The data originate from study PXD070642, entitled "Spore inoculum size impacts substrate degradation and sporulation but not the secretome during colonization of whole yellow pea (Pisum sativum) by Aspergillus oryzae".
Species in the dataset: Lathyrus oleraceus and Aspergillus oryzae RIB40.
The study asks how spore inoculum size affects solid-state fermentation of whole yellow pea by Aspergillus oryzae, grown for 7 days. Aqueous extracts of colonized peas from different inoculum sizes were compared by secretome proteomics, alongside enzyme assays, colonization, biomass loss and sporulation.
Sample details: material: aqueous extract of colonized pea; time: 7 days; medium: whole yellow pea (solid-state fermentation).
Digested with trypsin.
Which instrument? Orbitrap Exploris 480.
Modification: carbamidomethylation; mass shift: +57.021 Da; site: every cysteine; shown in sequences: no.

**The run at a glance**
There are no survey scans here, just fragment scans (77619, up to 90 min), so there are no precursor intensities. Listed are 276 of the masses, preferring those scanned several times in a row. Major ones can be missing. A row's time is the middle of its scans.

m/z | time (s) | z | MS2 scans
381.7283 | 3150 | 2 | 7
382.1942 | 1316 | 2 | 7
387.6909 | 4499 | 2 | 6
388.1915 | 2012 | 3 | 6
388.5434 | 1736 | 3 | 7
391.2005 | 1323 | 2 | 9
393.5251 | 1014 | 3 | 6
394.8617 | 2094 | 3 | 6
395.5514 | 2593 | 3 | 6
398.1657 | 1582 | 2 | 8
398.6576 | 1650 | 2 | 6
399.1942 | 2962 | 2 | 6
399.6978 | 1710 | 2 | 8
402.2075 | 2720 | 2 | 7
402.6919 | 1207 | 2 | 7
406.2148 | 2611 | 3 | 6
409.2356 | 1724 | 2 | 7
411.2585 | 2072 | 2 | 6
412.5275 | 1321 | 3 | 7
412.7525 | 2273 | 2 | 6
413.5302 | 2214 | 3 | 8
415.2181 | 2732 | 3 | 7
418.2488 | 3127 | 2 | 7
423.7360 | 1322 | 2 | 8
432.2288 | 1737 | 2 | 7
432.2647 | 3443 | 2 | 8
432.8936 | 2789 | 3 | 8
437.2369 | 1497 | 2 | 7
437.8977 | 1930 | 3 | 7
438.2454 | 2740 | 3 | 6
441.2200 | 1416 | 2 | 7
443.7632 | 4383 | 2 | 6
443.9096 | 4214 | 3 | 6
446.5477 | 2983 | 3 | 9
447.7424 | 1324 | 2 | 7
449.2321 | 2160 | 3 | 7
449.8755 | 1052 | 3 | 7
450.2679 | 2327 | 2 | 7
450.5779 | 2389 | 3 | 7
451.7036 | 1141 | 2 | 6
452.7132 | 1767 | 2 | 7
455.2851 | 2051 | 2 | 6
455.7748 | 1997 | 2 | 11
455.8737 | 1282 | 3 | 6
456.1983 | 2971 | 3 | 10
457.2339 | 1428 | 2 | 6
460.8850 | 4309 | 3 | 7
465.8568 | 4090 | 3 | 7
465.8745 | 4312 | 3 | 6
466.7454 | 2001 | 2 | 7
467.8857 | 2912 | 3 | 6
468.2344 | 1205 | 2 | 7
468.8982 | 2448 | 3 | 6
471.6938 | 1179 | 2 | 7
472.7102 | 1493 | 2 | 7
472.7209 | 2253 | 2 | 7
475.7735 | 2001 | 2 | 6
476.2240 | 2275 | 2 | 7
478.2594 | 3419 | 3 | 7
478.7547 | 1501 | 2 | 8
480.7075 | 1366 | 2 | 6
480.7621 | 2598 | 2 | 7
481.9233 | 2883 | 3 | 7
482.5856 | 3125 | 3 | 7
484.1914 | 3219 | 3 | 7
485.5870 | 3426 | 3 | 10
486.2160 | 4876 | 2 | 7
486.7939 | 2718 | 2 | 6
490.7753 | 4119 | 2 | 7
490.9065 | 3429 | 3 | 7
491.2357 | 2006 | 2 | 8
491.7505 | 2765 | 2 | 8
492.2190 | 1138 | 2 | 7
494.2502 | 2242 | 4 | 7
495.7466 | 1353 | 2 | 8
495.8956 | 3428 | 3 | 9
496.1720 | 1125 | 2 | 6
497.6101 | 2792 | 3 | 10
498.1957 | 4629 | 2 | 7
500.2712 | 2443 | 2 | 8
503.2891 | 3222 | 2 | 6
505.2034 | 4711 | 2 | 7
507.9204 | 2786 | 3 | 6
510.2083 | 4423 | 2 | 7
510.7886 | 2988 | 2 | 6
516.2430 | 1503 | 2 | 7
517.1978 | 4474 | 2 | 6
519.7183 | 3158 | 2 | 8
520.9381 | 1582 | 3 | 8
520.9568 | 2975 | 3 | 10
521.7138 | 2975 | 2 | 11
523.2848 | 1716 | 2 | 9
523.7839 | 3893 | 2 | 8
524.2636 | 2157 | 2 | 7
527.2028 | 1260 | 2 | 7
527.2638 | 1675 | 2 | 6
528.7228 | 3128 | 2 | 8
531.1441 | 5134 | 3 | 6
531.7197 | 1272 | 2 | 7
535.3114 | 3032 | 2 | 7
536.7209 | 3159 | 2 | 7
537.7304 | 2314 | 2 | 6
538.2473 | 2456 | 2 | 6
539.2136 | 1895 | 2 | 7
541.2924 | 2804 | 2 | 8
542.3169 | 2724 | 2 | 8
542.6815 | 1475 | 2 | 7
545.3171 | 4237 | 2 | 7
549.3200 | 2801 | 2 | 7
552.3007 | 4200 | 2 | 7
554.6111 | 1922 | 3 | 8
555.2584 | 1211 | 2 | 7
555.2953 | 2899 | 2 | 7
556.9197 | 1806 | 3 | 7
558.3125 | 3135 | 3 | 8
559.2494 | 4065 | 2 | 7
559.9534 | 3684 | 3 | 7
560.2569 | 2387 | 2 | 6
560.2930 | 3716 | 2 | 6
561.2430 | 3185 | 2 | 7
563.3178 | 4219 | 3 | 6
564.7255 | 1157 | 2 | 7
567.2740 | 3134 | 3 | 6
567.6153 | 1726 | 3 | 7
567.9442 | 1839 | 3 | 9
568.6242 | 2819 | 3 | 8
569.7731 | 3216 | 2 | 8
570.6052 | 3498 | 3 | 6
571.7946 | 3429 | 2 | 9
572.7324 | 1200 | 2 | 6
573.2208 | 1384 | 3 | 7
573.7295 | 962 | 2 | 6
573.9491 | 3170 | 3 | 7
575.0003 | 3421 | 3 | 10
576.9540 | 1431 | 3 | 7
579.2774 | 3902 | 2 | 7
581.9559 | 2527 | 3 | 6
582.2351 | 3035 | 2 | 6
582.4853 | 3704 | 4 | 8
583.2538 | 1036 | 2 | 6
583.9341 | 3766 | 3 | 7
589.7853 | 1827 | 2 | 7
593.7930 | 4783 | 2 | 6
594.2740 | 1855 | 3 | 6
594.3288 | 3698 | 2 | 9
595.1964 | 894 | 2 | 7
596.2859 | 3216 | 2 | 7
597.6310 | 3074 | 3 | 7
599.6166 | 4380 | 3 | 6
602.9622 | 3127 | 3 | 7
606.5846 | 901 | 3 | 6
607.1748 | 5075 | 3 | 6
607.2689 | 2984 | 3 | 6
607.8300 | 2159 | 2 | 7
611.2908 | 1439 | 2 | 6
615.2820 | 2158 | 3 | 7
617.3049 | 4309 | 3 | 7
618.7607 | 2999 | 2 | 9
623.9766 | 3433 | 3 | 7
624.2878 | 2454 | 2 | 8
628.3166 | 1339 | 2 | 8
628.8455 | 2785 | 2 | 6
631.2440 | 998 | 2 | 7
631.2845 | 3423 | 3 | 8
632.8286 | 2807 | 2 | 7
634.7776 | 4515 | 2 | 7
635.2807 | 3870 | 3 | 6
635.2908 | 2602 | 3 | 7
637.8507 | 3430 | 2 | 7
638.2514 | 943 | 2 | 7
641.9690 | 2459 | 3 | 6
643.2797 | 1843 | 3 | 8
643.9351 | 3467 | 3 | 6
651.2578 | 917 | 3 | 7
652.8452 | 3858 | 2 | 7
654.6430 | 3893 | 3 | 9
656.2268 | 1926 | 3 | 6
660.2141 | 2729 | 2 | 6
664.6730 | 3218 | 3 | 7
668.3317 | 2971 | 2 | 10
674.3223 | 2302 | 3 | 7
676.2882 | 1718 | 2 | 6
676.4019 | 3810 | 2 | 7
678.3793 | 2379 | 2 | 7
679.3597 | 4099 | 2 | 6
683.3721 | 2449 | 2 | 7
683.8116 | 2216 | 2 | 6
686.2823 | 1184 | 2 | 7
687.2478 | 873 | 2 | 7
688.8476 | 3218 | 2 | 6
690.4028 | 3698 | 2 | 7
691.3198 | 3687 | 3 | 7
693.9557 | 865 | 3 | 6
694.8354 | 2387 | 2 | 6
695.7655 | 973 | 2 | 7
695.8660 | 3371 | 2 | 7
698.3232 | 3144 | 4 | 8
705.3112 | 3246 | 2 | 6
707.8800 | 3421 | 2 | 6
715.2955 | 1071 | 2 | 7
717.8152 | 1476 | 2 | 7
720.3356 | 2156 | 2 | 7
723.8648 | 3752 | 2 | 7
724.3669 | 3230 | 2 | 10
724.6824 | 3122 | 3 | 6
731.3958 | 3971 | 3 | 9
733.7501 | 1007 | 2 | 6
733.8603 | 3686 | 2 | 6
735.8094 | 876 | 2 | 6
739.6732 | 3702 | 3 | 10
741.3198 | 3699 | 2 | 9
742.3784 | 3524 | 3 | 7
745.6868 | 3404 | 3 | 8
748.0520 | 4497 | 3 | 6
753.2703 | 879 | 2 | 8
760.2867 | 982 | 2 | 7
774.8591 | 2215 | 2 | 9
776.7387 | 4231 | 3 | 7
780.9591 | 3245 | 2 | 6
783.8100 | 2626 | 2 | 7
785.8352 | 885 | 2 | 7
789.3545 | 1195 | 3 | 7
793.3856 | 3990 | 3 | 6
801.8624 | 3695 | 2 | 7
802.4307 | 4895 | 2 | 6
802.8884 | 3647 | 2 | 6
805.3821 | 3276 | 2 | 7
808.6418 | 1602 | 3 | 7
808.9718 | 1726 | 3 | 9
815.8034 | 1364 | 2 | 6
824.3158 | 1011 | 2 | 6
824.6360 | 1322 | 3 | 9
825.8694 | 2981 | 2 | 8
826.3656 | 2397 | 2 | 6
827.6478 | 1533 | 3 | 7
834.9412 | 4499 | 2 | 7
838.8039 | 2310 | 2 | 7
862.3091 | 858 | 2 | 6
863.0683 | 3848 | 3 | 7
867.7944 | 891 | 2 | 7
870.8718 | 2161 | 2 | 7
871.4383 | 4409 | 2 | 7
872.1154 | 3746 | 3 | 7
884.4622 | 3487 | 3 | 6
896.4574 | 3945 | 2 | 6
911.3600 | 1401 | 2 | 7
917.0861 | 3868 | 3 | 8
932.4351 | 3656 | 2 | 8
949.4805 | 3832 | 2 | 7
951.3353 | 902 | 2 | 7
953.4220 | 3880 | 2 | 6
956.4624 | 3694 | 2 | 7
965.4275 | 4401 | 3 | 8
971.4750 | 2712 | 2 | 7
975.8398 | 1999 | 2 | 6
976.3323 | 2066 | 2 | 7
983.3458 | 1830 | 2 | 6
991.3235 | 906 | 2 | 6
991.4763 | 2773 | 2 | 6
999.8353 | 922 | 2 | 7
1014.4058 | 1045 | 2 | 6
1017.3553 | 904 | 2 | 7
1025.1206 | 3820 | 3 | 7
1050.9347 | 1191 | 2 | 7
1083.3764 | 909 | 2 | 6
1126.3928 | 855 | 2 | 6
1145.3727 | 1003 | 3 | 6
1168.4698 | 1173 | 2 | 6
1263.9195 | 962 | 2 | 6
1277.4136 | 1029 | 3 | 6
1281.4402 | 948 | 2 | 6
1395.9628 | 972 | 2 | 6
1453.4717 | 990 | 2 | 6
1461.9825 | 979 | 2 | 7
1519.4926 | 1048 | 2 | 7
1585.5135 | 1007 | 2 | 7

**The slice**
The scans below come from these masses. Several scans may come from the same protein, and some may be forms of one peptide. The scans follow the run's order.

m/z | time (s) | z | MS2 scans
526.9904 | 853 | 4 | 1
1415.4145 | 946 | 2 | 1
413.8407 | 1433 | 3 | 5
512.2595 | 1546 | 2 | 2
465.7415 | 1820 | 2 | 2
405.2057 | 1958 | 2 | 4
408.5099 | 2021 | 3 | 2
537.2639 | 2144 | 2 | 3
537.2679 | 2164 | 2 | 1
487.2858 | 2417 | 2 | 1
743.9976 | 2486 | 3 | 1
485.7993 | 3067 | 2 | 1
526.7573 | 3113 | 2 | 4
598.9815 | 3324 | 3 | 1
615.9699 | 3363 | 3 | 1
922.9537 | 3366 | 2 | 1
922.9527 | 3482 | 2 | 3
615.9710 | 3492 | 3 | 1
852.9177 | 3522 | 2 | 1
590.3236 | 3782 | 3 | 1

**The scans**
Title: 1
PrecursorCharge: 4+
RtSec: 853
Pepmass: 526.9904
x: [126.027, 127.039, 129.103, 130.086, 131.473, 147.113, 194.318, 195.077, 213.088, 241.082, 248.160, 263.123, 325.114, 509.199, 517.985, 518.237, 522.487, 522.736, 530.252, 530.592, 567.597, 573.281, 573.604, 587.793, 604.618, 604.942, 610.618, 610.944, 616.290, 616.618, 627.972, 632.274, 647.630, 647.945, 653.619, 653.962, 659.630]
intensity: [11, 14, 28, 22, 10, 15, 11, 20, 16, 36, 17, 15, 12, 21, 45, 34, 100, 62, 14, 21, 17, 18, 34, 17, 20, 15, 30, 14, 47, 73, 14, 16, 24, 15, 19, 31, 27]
Shortlist: no reliable match

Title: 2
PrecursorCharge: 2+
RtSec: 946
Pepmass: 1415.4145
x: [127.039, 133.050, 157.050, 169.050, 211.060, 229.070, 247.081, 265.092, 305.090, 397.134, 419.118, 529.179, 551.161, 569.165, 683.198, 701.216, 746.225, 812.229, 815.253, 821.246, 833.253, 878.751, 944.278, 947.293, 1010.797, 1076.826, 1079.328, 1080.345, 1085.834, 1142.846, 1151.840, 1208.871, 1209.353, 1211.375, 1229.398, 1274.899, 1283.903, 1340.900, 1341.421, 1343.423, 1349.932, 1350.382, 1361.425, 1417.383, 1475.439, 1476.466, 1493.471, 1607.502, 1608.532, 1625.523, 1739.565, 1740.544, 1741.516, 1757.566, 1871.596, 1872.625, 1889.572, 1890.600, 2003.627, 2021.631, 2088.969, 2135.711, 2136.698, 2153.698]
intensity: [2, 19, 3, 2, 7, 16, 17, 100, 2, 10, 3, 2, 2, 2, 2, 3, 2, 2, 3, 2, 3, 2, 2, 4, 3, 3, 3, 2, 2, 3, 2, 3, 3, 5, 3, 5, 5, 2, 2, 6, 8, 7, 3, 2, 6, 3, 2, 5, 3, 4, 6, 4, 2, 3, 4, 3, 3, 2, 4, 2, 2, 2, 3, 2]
Shortlist: no peptide assigned

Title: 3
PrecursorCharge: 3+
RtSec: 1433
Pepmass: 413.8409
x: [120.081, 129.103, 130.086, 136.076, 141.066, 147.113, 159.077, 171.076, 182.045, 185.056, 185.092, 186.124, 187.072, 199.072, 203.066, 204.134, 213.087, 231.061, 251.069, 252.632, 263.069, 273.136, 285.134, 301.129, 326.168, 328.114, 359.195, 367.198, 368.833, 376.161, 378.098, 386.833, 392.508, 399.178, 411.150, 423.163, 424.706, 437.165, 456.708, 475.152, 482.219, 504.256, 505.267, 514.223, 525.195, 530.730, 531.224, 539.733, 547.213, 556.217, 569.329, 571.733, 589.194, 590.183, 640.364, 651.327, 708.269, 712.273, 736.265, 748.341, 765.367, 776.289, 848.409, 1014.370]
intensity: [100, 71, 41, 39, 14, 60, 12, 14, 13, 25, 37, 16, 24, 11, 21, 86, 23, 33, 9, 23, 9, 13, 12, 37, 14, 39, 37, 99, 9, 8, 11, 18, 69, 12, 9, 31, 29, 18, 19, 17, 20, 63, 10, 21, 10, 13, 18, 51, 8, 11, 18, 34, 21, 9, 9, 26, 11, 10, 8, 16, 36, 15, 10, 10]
Shortlist:
* PDDM(ox)NFHYGK (confident, 99%)
Protein: DNA, SC003 (AO090003000833, Q2UKF1)
Assigned peaks: y_1 = 147.113 | y_2 = 204.134 | y_3 = 367.198 | y_4 = 504.256 | y_4^2 = 252.632 | y_5 = 651.327 | y_5^2 = 326.168 | y_6 = 765.367 | y_7^2 = 456.708 | y_8^2 = 514.223 | y_9^2 = 571.733 | b_2 = 213.087 | b_3 = 328.114 | b_4 = 475.152 | b_5 = 589.194 | b_6 = 736.265 | b_7^2 = 437.165 | b_9^2 = 547.213 | y_1-H2O = 129.103 | y_1-NH3 = 130.086 | y_2-H2O = 186.124 | y_6-NH3 = 748.341 | y_7-CH4SO = 848.409 | y_7-CH4SO^2 = 424.706 | y_8-CH4SO^2 = 482.219 | y_9-CH4SO^2 = 539.733 | b_4-CH4SO = 411.150 | b_5-CH4SO = 525.195 | a_2 = 185.092 | a_6 = 708.269 | precursor-CH4SO^3 = 392.508 | int(DD-CO) = 203.066 | int(DD) = 231.061 | int(DM(ox)) = 263.069 | int(HY-CO) = 273.136 | int(FH) = 285.134 | int(HY) = 301.129 | int(DDM(ox)) = 378.098 | int(NFH) = 399.178 | imm. F = 120.081 | imm. Y = 136.076

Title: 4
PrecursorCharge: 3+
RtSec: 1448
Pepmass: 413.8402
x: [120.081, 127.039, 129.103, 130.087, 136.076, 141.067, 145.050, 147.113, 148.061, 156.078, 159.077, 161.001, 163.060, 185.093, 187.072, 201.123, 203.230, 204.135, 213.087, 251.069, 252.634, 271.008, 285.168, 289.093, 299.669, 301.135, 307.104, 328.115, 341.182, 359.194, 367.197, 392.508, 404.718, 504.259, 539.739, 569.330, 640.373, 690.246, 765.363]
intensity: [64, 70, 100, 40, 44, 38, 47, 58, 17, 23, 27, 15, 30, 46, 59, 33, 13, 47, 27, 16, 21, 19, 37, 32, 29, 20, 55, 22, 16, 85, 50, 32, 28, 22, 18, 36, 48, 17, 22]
Same precursor as scan 3 and at about the same time. Shared peaks include scan 3's b_2, b_3, y_1, y_2, y_3, y_4, y_4^2 and y_6.
Shortlist:
* PDDM(ox)NFHYGK (confident, 99%)
Protein: DNA, SC003 (AO090003000833, Q2UKF1)
Assigned peaks: y_1 = 147.113 | y_2 = 204.135 | y_3 = 367.197 | y_4 = 504.259 | y_4^2 = 252.634 | y_6 = 765.363 | b_2 = 213.087 | b_3 = 328.115 | y_1-H2O = 129.103 | y_1-NH3 = 130.087 | a_2 = 185.093 | precursor-CH4SO^3 = 392.508 | imm. F = 120.081 | imm. Y = 136.076

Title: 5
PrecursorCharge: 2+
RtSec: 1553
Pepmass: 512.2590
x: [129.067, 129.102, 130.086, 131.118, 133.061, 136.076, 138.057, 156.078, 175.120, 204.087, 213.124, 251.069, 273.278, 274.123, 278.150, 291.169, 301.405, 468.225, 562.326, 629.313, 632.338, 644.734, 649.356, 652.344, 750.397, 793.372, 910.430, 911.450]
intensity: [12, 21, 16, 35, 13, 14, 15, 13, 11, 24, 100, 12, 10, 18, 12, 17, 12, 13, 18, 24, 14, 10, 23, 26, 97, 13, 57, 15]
Shortlist:
* ICTSGLTSGK (confident, 99%)
Protein: DNA, SC003 (AO090003000833, Q2UKF1)
Assigned peaks: y_3 = 291.169 | y_6 = 562.326 | y_7 = 649.356 | y_8 = 750.397 | y_9 = 910.430 | b_2 = 274.123 | y_1-H2O = 129.102 | y_1-NH3 = 130.086 | y_7-NH3 = 632.338

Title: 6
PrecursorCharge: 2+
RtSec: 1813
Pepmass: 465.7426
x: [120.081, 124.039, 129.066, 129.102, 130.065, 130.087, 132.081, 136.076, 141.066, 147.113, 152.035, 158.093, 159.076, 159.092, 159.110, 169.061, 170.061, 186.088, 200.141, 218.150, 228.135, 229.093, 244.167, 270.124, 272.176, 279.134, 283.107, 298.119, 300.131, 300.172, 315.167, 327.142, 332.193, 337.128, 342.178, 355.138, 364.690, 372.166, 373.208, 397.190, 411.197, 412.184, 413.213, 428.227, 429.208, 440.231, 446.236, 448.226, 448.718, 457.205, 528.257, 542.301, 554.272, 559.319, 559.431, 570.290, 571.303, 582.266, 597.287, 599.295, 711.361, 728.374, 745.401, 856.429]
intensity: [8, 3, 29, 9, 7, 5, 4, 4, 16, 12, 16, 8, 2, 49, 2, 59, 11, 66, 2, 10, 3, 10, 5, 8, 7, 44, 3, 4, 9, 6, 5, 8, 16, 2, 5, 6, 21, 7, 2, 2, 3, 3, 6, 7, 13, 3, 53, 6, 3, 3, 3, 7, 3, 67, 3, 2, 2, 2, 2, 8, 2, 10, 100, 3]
Shortlist:
* GQWLNNAK (confident, 99%)
Protein: DNA, SC003 (AO090003000833, Q2UKF1)
Assigned peaks: y_1 = 147.113 | y_2 = 218.150 | y_3 = 332.193 | y_4 = 446.236 | y_5 = 559.319 | y_6 = 745.401 | y_6^2 = 373.208 | b_2 = 186.088 | b_3 = 372.166 | b_5 = 599.295 | y_1-H2O = 129.102 | y_1-NH3 = 130.087 | y_2-H2O = 200.141 | y_3-NH3 = 315.167 | y_4-H2O = 428.227 | y_4-NH3 = 429.208 | y_6-NH3 = 728.374 | y_6-NH3^2 = 364.690 | y_7-NH3 = 856.429 | b_2-NH3 = 169.061 | b_3-NH3 = 355.138 | b_5-NH3 = 582.266 | a_2 = 158.093 | a_5 = 571.303 | int(LN) = 228.135 | int(NN) = 229.093 | int(WL-CO) = 272.176 | int(NNA) = 300.131 | int(WL) = 300.172 | int(LNN) = 342.178 | int(LNNA) = 413.213 | int(WLNN) = 528.257 | imm. W = 159.092

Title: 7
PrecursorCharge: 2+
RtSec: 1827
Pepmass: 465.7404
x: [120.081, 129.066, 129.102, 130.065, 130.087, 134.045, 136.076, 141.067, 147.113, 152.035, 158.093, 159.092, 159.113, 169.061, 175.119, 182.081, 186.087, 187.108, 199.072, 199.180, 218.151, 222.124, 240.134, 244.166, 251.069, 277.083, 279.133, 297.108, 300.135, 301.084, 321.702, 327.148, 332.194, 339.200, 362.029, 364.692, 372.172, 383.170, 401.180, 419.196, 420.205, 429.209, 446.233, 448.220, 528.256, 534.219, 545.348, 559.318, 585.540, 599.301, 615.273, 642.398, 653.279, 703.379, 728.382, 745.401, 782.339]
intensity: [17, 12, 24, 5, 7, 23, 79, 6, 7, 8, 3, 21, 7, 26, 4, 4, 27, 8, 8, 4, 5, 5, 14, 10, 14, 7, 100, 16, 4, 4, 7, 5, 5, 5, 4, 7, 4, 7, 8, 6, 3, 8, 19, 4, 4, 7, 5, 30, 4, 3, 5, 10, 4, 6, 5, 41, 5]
Same precursor as scan 6 and at about the same time. The peaks in common include scan 6's b_3, b_5, y_1, y_2, y_3, y_4, y_5 and y_6.
Shortlist:
* GQWLNNAK (confident, 99%)
Protein: DNA, SC003 (AO090003000833, Q2UKF1)
Assigned peaks: y_1 = 147.113 | y_2 = 218.151 | y_3 = 332.194 | y_4 = 446.233 | y_5 = 559.318 | y_6 = 745.401 | b_2 = 186.087 | b_3 = 372.172 | b_5 = 599.301 | y_1-H2O = 129.102 | y_1-NH3 = 130.087 | y_4-NH3 = 429.209 | y_6-NH3 = 728.382 | y_6-NH3^2 = 364.692 | b_2-NH3 = 169.061 | a_2 = 158.093 | int(WLNN) = 528.256 | imm. W = 159.092

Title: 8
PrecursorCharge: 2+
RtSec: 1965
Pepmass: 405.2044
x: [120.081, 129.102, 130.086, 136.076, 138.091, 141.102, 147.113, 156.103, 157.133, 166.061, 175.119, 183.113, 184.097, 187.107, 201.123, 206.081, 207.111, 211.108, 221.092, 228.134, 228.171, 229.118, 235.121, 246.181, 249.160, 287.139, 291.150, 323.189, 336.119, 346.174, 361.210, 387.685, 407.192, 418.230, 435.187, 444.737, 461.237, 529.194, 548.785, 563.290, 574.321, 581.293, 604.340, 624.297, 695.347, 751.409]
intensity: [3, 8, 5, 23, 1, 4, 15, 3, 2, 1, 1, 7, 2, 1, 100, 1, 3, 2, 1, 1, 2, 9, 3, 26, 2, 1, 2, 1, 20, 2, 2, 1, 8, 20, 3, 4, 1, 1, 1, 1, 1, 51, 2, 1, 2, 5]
Shortlist:
* DLYGDVK (fairly confident, 85%)
Protein: DNA, SC003 (AO090003000833, Q2UKF1)
Assigned peaks: y_1 = 147.113 | y_2 = 246.181 | y_3 = 361.210 | y_4 = 418.230 | y_5 = 581.293 | y_5^2 = 291.150 | b_2 = 229.118 | y_1-H2O = 129.102 | y_1-NH3 = 130.086 | y_2-H2O = 228.171 | b_2-H2O = 211.108 | a_2 = 201.123 | int(YG) = 221.092 | int(YGD) = 336.119 | int(YGDV) = 435.187 | imm. Y = 136.076

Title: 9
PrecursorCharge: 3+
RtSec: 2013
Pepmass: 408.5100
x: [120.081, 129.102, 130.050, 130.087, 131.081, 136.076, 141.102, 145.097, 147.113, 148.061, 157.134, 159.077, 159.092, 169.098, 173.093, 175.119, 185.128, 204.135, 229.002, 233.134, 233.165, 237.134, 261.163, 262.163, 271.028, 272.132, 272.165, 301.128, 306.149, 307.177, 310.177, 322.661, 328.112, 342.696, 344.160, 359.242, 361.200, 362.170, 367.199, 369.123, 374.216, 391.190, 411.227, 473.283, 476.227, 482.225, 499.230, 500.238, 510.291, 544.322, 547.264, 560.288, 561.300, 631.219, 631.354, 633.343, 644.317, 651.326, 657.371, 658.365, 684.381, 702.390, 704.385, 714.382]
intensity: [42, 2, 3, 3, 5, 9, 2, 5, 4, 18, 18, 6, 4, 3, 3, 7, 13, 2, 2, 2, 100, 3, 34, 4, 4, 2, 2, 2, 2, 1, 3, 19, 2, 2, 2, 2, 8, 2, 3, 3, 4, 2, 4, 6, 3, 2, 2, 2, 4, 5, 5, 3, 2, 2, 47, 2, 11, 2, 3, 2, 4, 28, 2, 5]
Shortlist:
* PDDMNFHYGK (tentative, 45%)
Protein: DNA, SC003 (AO090003000833, Q2UKF1), if the peptide is right
Assigned peaks: y_1 = 147.113 | y_2 = 204.135 | y_3 = 367.199 | y_5 = 651.326 | b_3 = 328.112 | y_1-H2O = 129.102 | y_1-NH3 = 130.087 | imm. F = 120.081 | imm. Y = 136.076

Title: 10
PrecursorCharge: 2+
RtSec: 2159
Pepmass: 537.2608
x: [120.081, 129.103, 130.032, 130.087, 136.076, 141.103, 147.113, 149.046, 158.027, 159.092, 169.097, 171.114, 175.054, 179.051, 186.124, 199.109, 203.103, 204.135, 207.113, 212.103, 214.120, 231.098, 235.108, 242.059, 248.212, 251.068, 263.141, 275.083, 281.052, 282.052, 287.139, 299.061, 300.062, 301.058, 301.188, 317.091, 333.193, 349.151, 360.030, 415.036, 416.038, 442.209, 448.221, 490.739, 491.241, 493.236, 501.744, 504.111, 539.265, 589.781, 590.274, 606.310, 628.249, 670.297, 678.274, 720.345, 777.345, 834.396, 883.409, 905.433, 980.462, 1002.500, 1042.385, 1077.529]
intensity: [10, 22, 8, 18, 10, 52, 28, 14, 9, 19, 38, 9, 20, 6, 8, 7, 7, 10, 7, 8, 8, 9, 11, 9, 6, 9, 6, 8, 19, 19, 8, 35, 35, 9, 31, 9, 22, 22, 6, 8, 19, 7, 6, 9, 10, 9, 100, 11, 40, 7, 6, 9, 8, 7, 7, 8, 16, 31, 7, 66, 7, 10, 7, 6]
Shortlist:
* APANNCIWK (confident, 99%)
Protein: DNA, SC003 (AO090003000833, Q2UKF1)
Assigned peaks: y_1 = 147.113 | y_2 = 333.193 | y_4 = 606.310 | y_5 = 720.345 | y_6 = 834.396 | y_7 = 905.433 | y_8 = 1002.500 | y_8^2 = 501.744 | b_2 = 169.097 | b_6 = 628.249 | y_1-H2O = 129.103 | y_1-NH3 = 130.087 | y_8-NH3^2 = 493.236 | a_2 = 141.103 | int(NC) = 275.083 | int(PANNCI) = 670.297 | imm. W = 159.092

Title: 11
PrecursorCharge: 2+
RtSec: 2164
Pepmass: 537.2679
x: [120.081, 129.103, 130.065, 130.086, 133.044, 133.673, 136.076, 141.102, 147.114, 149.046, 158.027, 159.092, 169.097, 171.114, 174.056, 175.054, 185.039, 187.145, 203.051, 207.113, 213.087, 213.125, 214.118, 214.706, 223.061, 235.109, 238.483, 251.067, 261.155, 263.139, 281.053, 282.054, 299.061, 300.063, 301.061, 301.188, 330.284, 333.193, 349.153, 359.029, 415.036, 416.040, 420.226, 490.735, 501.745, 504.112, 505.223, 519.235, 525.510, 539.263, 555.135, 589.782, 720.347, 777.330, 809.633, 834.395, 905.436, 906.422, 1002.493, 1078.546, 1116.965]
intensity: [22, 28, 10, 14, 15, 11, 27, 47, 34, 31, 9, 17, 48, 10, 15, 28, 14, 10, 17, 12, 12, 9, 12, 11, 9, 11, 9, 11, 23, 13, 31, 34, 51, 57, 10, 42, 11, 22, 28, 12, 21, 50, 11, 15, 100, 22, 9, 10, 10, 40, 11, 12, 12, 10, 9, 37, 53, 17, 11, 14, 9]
The same precursor as scan 10 and at about the same time. Recurring here: that scan's b_2, y_1, y_2, y_5, y_6, y_7, y_8 and y_8^2.
Shortlist:
* APANNCIWK (fairly confident, 90%)
Protein: DNA, SC003 (AO090003000833, Q2UKF1)
Assigned peaks: y_1 = 147.114 | y_2 = 333.193 | y_5 = 720.347 | y_6 = 834.395 | y_7 = 905.436 | y_8 = 1002.493 | y_8^2 = 501.745 | b_2 = 169.097 | y_1-H2O = 129.103 | y_1-NH3 = 130.086 | a_2 = 141.102 | imm. C(cam) = 133.044 | imm. W = 159.092

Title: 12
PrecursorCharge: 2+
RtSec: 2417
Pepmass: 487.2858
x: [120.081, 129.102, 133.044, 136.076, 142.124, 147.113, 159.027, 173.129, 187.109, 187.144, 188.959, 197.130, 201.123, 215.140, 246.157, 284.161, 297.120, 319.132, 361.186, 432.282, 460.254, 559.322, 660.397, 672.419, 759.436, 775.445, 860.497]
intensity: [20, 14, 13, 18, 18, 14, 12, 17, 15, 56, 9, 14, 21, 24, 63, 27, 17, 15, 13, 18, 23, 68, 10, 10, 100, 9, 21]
Shortlist:
* LTSIVVDAR (confident, 99%)
Protein: DNA, SC023 (AO090023000132, Q2UIA5)
Assigned peaks: y_2 = 246.157 | y_3 = 361.186 | y_4 = 460.254 | y_5 = 559.322 | y_7 = 759.436 | b_2 = 215.140 | b_2-H2O = 197.130 | b_3-H2O = 284.161 | a_2 = 187.144 | int(SI-CO) = 173.129 | int(SI) = 201.123

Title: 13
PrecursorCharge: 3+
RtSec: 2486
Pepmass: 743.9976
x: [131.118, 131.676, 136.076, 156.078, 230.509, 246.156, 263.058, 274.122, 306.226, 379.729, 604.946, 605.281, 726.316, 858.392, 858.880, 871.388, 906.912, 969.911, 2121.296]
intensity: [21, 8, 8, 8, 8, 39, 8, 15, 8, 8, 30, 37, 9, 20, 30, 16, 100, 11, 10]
Shortlist:
* LCGSPPDNVGSLYHEDQDAR (fairly confident, 90%)
Protein: Probable alpha-galactosidase D (aglD, Q2UI87)
Assigned peaks: y_2 = 246.156 | y_15^2 = 858.392 | y_16^2 = 906.912 | b_2 = 274.122 | b_16^2 = 871.388 | imm. Y = 136.076

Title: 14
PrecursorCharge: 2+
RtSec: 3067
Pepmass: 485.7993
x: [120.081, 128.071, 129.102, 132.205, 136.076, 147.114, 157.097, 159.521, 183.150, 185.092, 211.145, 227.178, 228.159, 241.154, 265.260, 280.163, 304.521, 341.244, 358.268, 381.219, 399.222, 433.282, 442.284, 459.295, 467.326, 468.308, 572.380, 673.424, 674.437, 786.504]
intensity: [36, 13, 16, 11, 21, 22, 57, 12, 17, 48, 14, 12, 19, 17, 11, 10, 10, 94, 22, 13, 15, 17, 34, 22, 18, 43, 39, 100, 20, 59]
Shortlist:
* SPLTIGAALK (confident, 99%)
Protein: Probable alpha-galactosidase D (aglD, Q2UI87)
Assigned peaks: y_1 = 147.114 | y_5 = 459.295 | y_6 = 572.380 | y_7 = 673.424 | y_8 = 786.504 | y_9^2 = 442.284 | b_2 = 185.092 | b_4 = 399.222 | y_1-H2O = 129.102 | y_9-H2O^2 = 433.282 | b_3-H2O = 280.163 | b_4-H2O = 381.219 | a_2 = 157.097 | int(PL-CO) = 183.150 | int(PL) = 211.145

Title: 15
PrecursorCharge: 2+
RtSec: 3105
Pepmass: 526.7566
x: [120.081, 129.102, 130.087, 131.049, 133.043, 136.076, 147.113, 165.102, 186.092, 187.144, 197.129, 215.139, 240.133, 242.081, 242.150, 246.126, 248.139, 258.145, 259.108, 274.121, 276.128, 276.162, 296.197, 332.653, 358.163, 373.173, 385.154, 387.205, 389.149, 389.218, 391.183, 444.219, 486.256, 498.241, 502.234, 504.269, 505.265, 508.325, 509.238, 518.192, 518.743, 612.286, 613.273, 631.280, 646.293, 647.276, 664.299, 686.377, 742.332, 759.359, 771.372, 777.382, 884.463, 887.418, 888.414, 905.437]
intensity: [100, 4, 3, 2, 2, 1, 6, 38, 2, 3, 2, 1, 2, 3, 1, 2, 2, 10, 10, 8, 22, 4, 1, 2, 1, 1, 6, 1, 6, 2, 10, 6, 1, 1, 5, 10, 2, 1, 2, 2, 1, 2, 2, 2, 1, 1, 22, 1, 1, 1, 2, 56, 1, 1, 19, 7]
Shortlist:
* FQLCLDEK (confident, 99%)
Protein: DNA, SC003 (AO090003000833, Q2UKF1)
Assigned peaks: y_1 = 147.113 | y_3 = 391.183 | y_4 = 504.269 | y_5 = 664.299 | y_5^2 = 332.653 | y_6 = 777.382 | y_7 = 905.437 | b_3 = 389.218 | y_1-H2O = 129.102 | y_1-NH3 = 130.087 | y_2-H2O = 258.145 | y_3-H2O = 373.173 | y_4-H2O = 486.256 | y_5-H2O = 646.293 | y_5-NH3 = 647.276 | y_7-NH3 = 888.414 | y_7-H2O^2 = 444.219 | b_2-NH3 = 259.108 | a_2 = 248.139 | int(QL) = 242.150 | int(LC-CO) = 246.126 | int(LC) = 274.121 | int(LDE) = 358.163 | int(LCL) = 387.205 | int(CLD) = 389.149 | int(LCLD) = 502.234 | int(CLDE) = 518.192 | imm. F = 120.081 | imm. C(cam) = 133.043

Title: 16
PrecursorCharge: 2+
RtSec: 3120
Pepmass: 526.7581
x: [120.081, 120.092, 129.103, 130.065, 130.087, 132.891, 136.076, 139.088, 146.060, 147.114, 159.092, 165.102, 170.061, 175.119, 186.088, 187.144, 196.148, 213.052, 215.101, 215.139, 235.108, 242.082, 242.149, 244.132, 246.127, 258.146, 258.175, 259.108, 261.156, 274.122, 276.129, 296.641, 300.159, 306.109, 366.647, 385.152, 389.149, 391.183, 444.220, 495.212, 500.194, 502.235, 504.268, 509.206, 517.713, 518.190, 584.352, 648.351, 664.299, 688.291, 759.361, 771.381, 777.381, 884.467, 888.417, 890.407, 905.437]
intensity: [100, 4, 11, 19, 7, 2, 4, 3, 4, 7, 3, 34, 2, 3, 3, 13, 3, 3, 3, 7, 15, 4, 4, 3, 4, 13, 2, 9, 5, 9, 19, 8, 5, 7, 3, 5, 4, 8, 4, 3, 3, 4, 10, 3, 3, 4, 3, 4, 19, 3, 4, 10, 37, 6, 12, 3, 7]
Same precursor as scan 15 and at about the same time. The peaks in common include that scan's y_1, y_3, y_4, y_5, y_6 and y_7.
Shortlist:
* FQLCLDEK (confident, 99%)
Protein: DNA, SC003 (AO090003000833, Q2UKF1)
Assigned peaks: y_1 = 147.114 | y_3 = 391.183 | y_4 = 504.268 | y_5 = 664.299 | y_6 = 777.381 | y_7 = 905.437 | y_1-H2O = 129.103 | y_1-NH3 = 130.087 | y_2-H2O = 258.146 | y_7-NH3 = 888.417 | y_7-H2O^2 = 444.220 | b_2-NH3 = 259.108 | int(QL) = 242.149 | int(LC-CO) = 246.127 | int(LC) = 274.122 | int(CLD) = 389.149 | int(LCLD) = 502.235 | int(CLDE) = 518.190 | imm. F = 120.081

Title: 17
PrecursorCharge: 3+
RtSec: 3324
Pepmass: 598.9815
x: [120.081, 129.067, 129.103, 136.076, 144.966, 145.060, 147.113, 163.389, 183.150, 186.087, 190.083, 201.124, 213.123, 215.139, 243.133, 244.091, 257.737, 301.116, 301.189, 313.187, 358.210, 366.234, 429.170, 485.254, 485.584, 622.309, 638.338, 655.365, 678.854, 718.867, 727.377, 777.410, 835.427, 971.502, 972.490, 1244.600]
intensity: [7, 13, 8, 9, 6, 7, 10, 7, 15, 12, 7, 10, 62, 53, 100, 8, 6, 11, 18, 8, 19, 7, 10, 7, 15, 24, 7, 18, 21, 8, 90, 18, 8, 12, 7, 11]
Shortlist:
* IEVPLSGQHSELFGPGK (confident, 99%)
Protein: Probable alpha-galactosidase D (aglD, Q2UI87)
Assigned peaks: y_1 = 147.113 | y_3 = 301.189 | y_4 = 358.210 | y_9 = 971.502 | y_12^2 = 622.309 | y_13^2 = 678.854 | y_14^2 = 727.377 | y_14^3 = 485.254 | b_2 = 243.133 | y_1-H2O = 129.103 | y_14-NH3^2 = 718.867 | a_2 = 215.139 | int(SG) = 145.060 | int(GQ) = 186.087 | int(LS) = 201.124 | imm. F = 120.081

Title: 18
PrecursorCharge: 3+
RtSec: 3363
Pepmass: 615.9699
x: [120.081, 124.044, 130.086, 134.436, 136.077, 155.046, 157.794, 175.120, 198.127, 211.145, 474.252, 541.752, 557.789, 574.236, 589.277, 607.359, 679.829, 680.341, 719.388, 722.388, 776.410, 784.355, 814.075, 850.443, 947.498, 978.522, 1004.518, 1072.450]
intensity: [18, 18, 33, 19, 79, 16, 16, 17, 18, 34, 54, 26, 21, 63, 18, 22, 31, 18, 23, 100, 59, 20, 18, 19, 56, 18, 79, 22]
Shortlist:
* CEGNLPINPQDGVYIR as its M+1 isotope (fairly confident, 90%)
Protein: DNA, SC003 (AO090003000833, Q2UKF1)
Assigned peaks: y_1 = 175.120 | y_5 = 607.359 | y_6 = 722.388 | y_7 = 850.443 | y_8 = 947.498 | y_8^2 = 474.252 | b_5 = 574.236 | int(LP) = 211.145 | imm. Y = 136.077

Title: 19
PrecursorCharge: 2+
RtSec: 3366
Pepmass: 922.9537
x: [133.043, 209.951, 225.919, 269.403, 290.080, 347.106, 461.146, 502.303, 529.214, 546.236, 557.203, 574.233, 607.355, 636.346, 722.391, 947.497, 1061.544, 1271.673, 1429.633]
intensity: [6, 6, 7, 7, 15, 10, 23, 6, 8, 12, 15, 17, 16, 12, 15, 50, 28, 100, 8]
Shortlist:
* CEGNLPINPQDGVYIR (confident, 99%)
Protein: DNA, SC003 (AO090003000833, Q2UKF1)
Assigned peaks: y_5 = 607.355 | y_6 = 722.391 | y_8 = 947.497 | y_9 = 1061.544 | y_11 = 1271.673 | y_11^2 = 636.346 | b_2 = 290.080 | b_3 = 347.106 | b_4 = 461.146 | b_5 = 574.233 | b_5-NH3 = 557.203 | a_1 = 133.043 | a_5 = 546.236

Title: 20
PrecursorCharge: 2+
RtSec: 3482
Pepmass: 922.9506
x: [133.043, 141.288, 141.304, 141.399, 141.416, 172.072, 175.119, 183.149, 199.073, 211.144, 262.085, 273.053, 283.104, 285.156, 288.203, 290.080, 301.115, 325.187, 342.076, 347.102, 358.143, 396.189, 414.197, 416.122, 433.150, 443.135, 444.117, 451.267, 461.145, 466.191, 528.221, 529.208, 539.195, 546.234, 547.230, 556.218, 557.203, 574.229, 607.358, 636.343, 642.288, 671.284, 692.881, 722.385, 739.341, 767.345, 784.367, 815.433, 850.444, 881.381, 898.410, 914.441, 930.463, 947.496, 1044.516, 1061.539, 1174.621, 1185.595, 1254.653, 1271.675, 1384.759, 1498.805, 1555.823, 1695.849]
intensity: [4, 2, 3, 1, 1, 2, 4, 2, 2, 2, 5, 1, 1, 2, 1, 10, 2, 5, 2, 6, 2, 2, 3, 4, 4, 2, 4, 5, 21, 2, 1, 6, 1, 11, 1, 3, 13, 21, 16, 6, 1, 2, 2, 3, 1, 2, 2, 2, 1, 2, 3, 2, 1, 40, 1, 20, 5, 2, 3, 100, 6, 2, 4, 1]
Same precursor as scan 19, but 2 min later. Shared peaks include scan 19's b_4, b_5, y_5, y_6, y_8, y_9, y_11 and y_11^2.
Shortlist:
* CEGNLPINPQDGVYIR (confident, 99%)
Protein: DNA, SC003 (AO090003000833, Q2UKF1)
Assigned peaks: y_1 = 175.119 | y_2 = 288.203 | y_3 = 451.267 | y_5 = 607.358 | y_6 = 722.385 | y_7 = 850.444 | y_8 = 947.496 | y_9 = 1061.539 | y_10 = 1174.621 | y_11 = 1271.675 | y_11^2 = 636.343 | y_12 = 1384.759 | y_12^2 = 692.881 | y_13 = 1498.805 | y_14 = 1555.823 | b_2 = 290.080 | b_3 = 347.102 | b_4 = 461.145 | b_5 = 574.229 | b_6 = 671.284 | b_7 = 784.367 | b_8 = 898.410 | y_8-NH3 = 930.463 | y_9-NH3 = 1044.516 | y_11-NH3 = 1254.653 | b_4-H2O = 443.135 | b_4-NH3 = 444.117 | b_5-H2O = 556.218 | b_5-NH3 = 557.203 | b_7-NH3 = 767.345 | b_8-NH3 = 881.381 | a_1 = 133.043 | a_2 = 262.085 | a_4 = 433.150 | a_5 = 546.234 | precursor-NH3^2 = 914.441 | int(GN) = 172.072 | int(LP-CO) = 183.149 | int(LP) = 211.144 | int(EGN-H2O) = 283.104 | int(GNL) = 285.156 | int(EGN) = 301.115 | int(NLP) = 325.187 | int(EGNL) = 414.197

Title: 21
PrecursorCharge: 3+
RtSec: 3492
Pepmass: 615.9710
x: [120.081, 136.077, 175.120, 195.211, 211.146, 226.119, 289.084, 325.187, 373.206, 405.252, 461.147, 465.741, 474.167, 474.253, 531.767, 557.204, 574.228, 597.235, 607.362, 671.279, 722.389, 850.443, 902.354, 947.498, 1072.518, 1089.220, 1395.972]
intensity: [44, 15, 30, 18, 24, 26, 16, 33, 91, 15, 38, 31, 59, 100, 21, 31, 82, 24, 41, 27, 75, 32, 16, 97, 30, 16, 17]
Shortlist:
* CEGNLPINPQDGVYIR as its M+1 isotope (confident, 98%)
Protein: DNA, SC003 (AO090003000833, Q2UKF1)
Assigned peaks: y_1 = 175.120 | y_5 = 607.362 | y_6 = 722.389 | y_7 = 850.443 | y_8 = 947.498 | y_8^2 = 474.253 | b_4 = 461.147 | b_5 = 574.228 | b_6 = 671.279 | y_8-NH3^2 = 465.741 | b_5-NH3 = 557.204 | int(LP) = 211.146 | int(PQ) = 226.119 | int(NLP) = 325.187 | imm. Y = 136.077

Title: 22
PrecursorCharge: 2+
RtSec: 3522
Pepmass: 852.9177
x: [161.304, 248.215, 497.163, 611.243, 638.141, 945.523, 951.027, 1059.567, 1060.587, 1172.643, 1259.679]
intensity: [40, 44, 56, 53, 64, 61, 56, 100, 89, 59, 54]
Shortlist:
* DDNTSINDESLQILK (fairly confident, 90%)
Protein: Probable alpha-galactosidase D (aglD, Q2UI87)
Assigned peaks: y_8 = 945.523 | y_9 = 1059.567 | y_10 = 1172.643 | y_11 = 1259.679

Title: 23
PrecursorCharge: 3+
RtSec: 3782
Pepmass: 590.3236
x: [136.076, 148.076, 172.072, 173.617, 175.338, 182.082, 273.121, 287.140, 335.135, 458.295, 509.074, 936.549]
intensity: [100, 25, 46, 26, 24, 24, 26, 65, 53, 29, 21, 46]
Shortlist:
* GNYLASNIDIIHPLTK (fairly confident, 90%)
Protein: DNA, SC124 (AO090124000078, Q2U739)
Assigned peaks: y_4 = 458.295 | y_8 = 936.549 | b_2 = 172.072 | b_3 = 335.135 | int(ASN) = 273.121 | imm. Y = 136.076

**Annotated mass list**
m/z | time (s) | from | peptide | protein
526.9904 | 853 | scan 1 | unlabelled | -
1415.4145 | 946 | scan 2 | unlabelled | -
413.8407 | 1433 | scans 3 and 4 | PDDM(ox)NFHYGK | DNA, SC003 (Q2UKF1)
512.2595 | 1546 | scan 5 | ICTSGLTSGK | DNA, SC003 (Q2UKF1)
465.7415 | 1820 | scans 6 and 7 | GQWLNNAK | DNA, SC003 (Q2UKF1)
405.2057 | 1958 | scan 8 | DLYGDVK | DNA, SC003 (Q2UKF1)
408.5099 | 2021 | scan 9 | PDDMNFHYGK (only a guess) | DNA, SC003 (Q2UKF1), if the peptide is right
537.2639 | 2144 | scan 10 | APANNCIWK | DNA, SC003 (Q2UKF1)
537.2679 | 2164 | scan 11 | APANNCIWK | DNA, SC003 (Q2UKF1)
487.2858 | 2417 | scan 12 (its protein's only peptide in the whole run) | LTSIVVDAR | DNA, SC023 (Q2UIA5) (rests on one peptide)
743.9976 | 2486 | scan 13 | LCGSPPDNVGSLYHEDQDAR | aglD
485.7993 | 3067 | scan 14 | SPLTIGAALK | aglD
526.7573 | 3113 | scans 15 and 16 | FQLCLDEK | DNA, SC003 (Q2UKF1)
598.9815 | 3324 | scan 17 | IEVPLSGQHSELFGPGK | aglD
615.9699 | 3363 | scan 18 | CEGNLPINPQDGVYIR as its M+1 isotope | DNA, SC003 (Q2UKF1)
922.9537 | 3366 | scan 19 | CEGNLPINPQDGVYIR | DNA, SC003 (Q2UKF1)
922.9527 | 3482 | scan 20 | CEGNLPINPQDGVYIR | DNA, SC003 (Q2UKF1)
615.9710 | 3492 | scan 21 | CEGNLPINPQDGVYIR as its M+1 isotope | DNA, SC003 (Q2UKF1)
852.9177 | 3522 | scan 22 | DDNTSINDESLQILK | aglD
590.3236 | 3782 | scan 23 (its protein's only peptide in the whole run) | GNYLASNIDIIHPLTK | DNA, SC124 (Q2U739) (rests on one peptide)

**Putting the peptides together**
- Scans 3, 4, 5, 6, 7, 8, 10, 11, 15, 16, 18, 19, 20 and 21: 7 peptides of DNA, SC003 (AO090003000833, Q2UKF1). These scans cover residues 159-168, 192-232, 238-245 and 316-324 of its 338 residues. Scan 9 may belong here too.
- Scans 13, 14, 17 and 22: 4 peptides of Probable alpha-galactosidase D (aglD, Q2UI87). These scans cover residues 123-142, 279-303 and 595-611 of its 657 residues.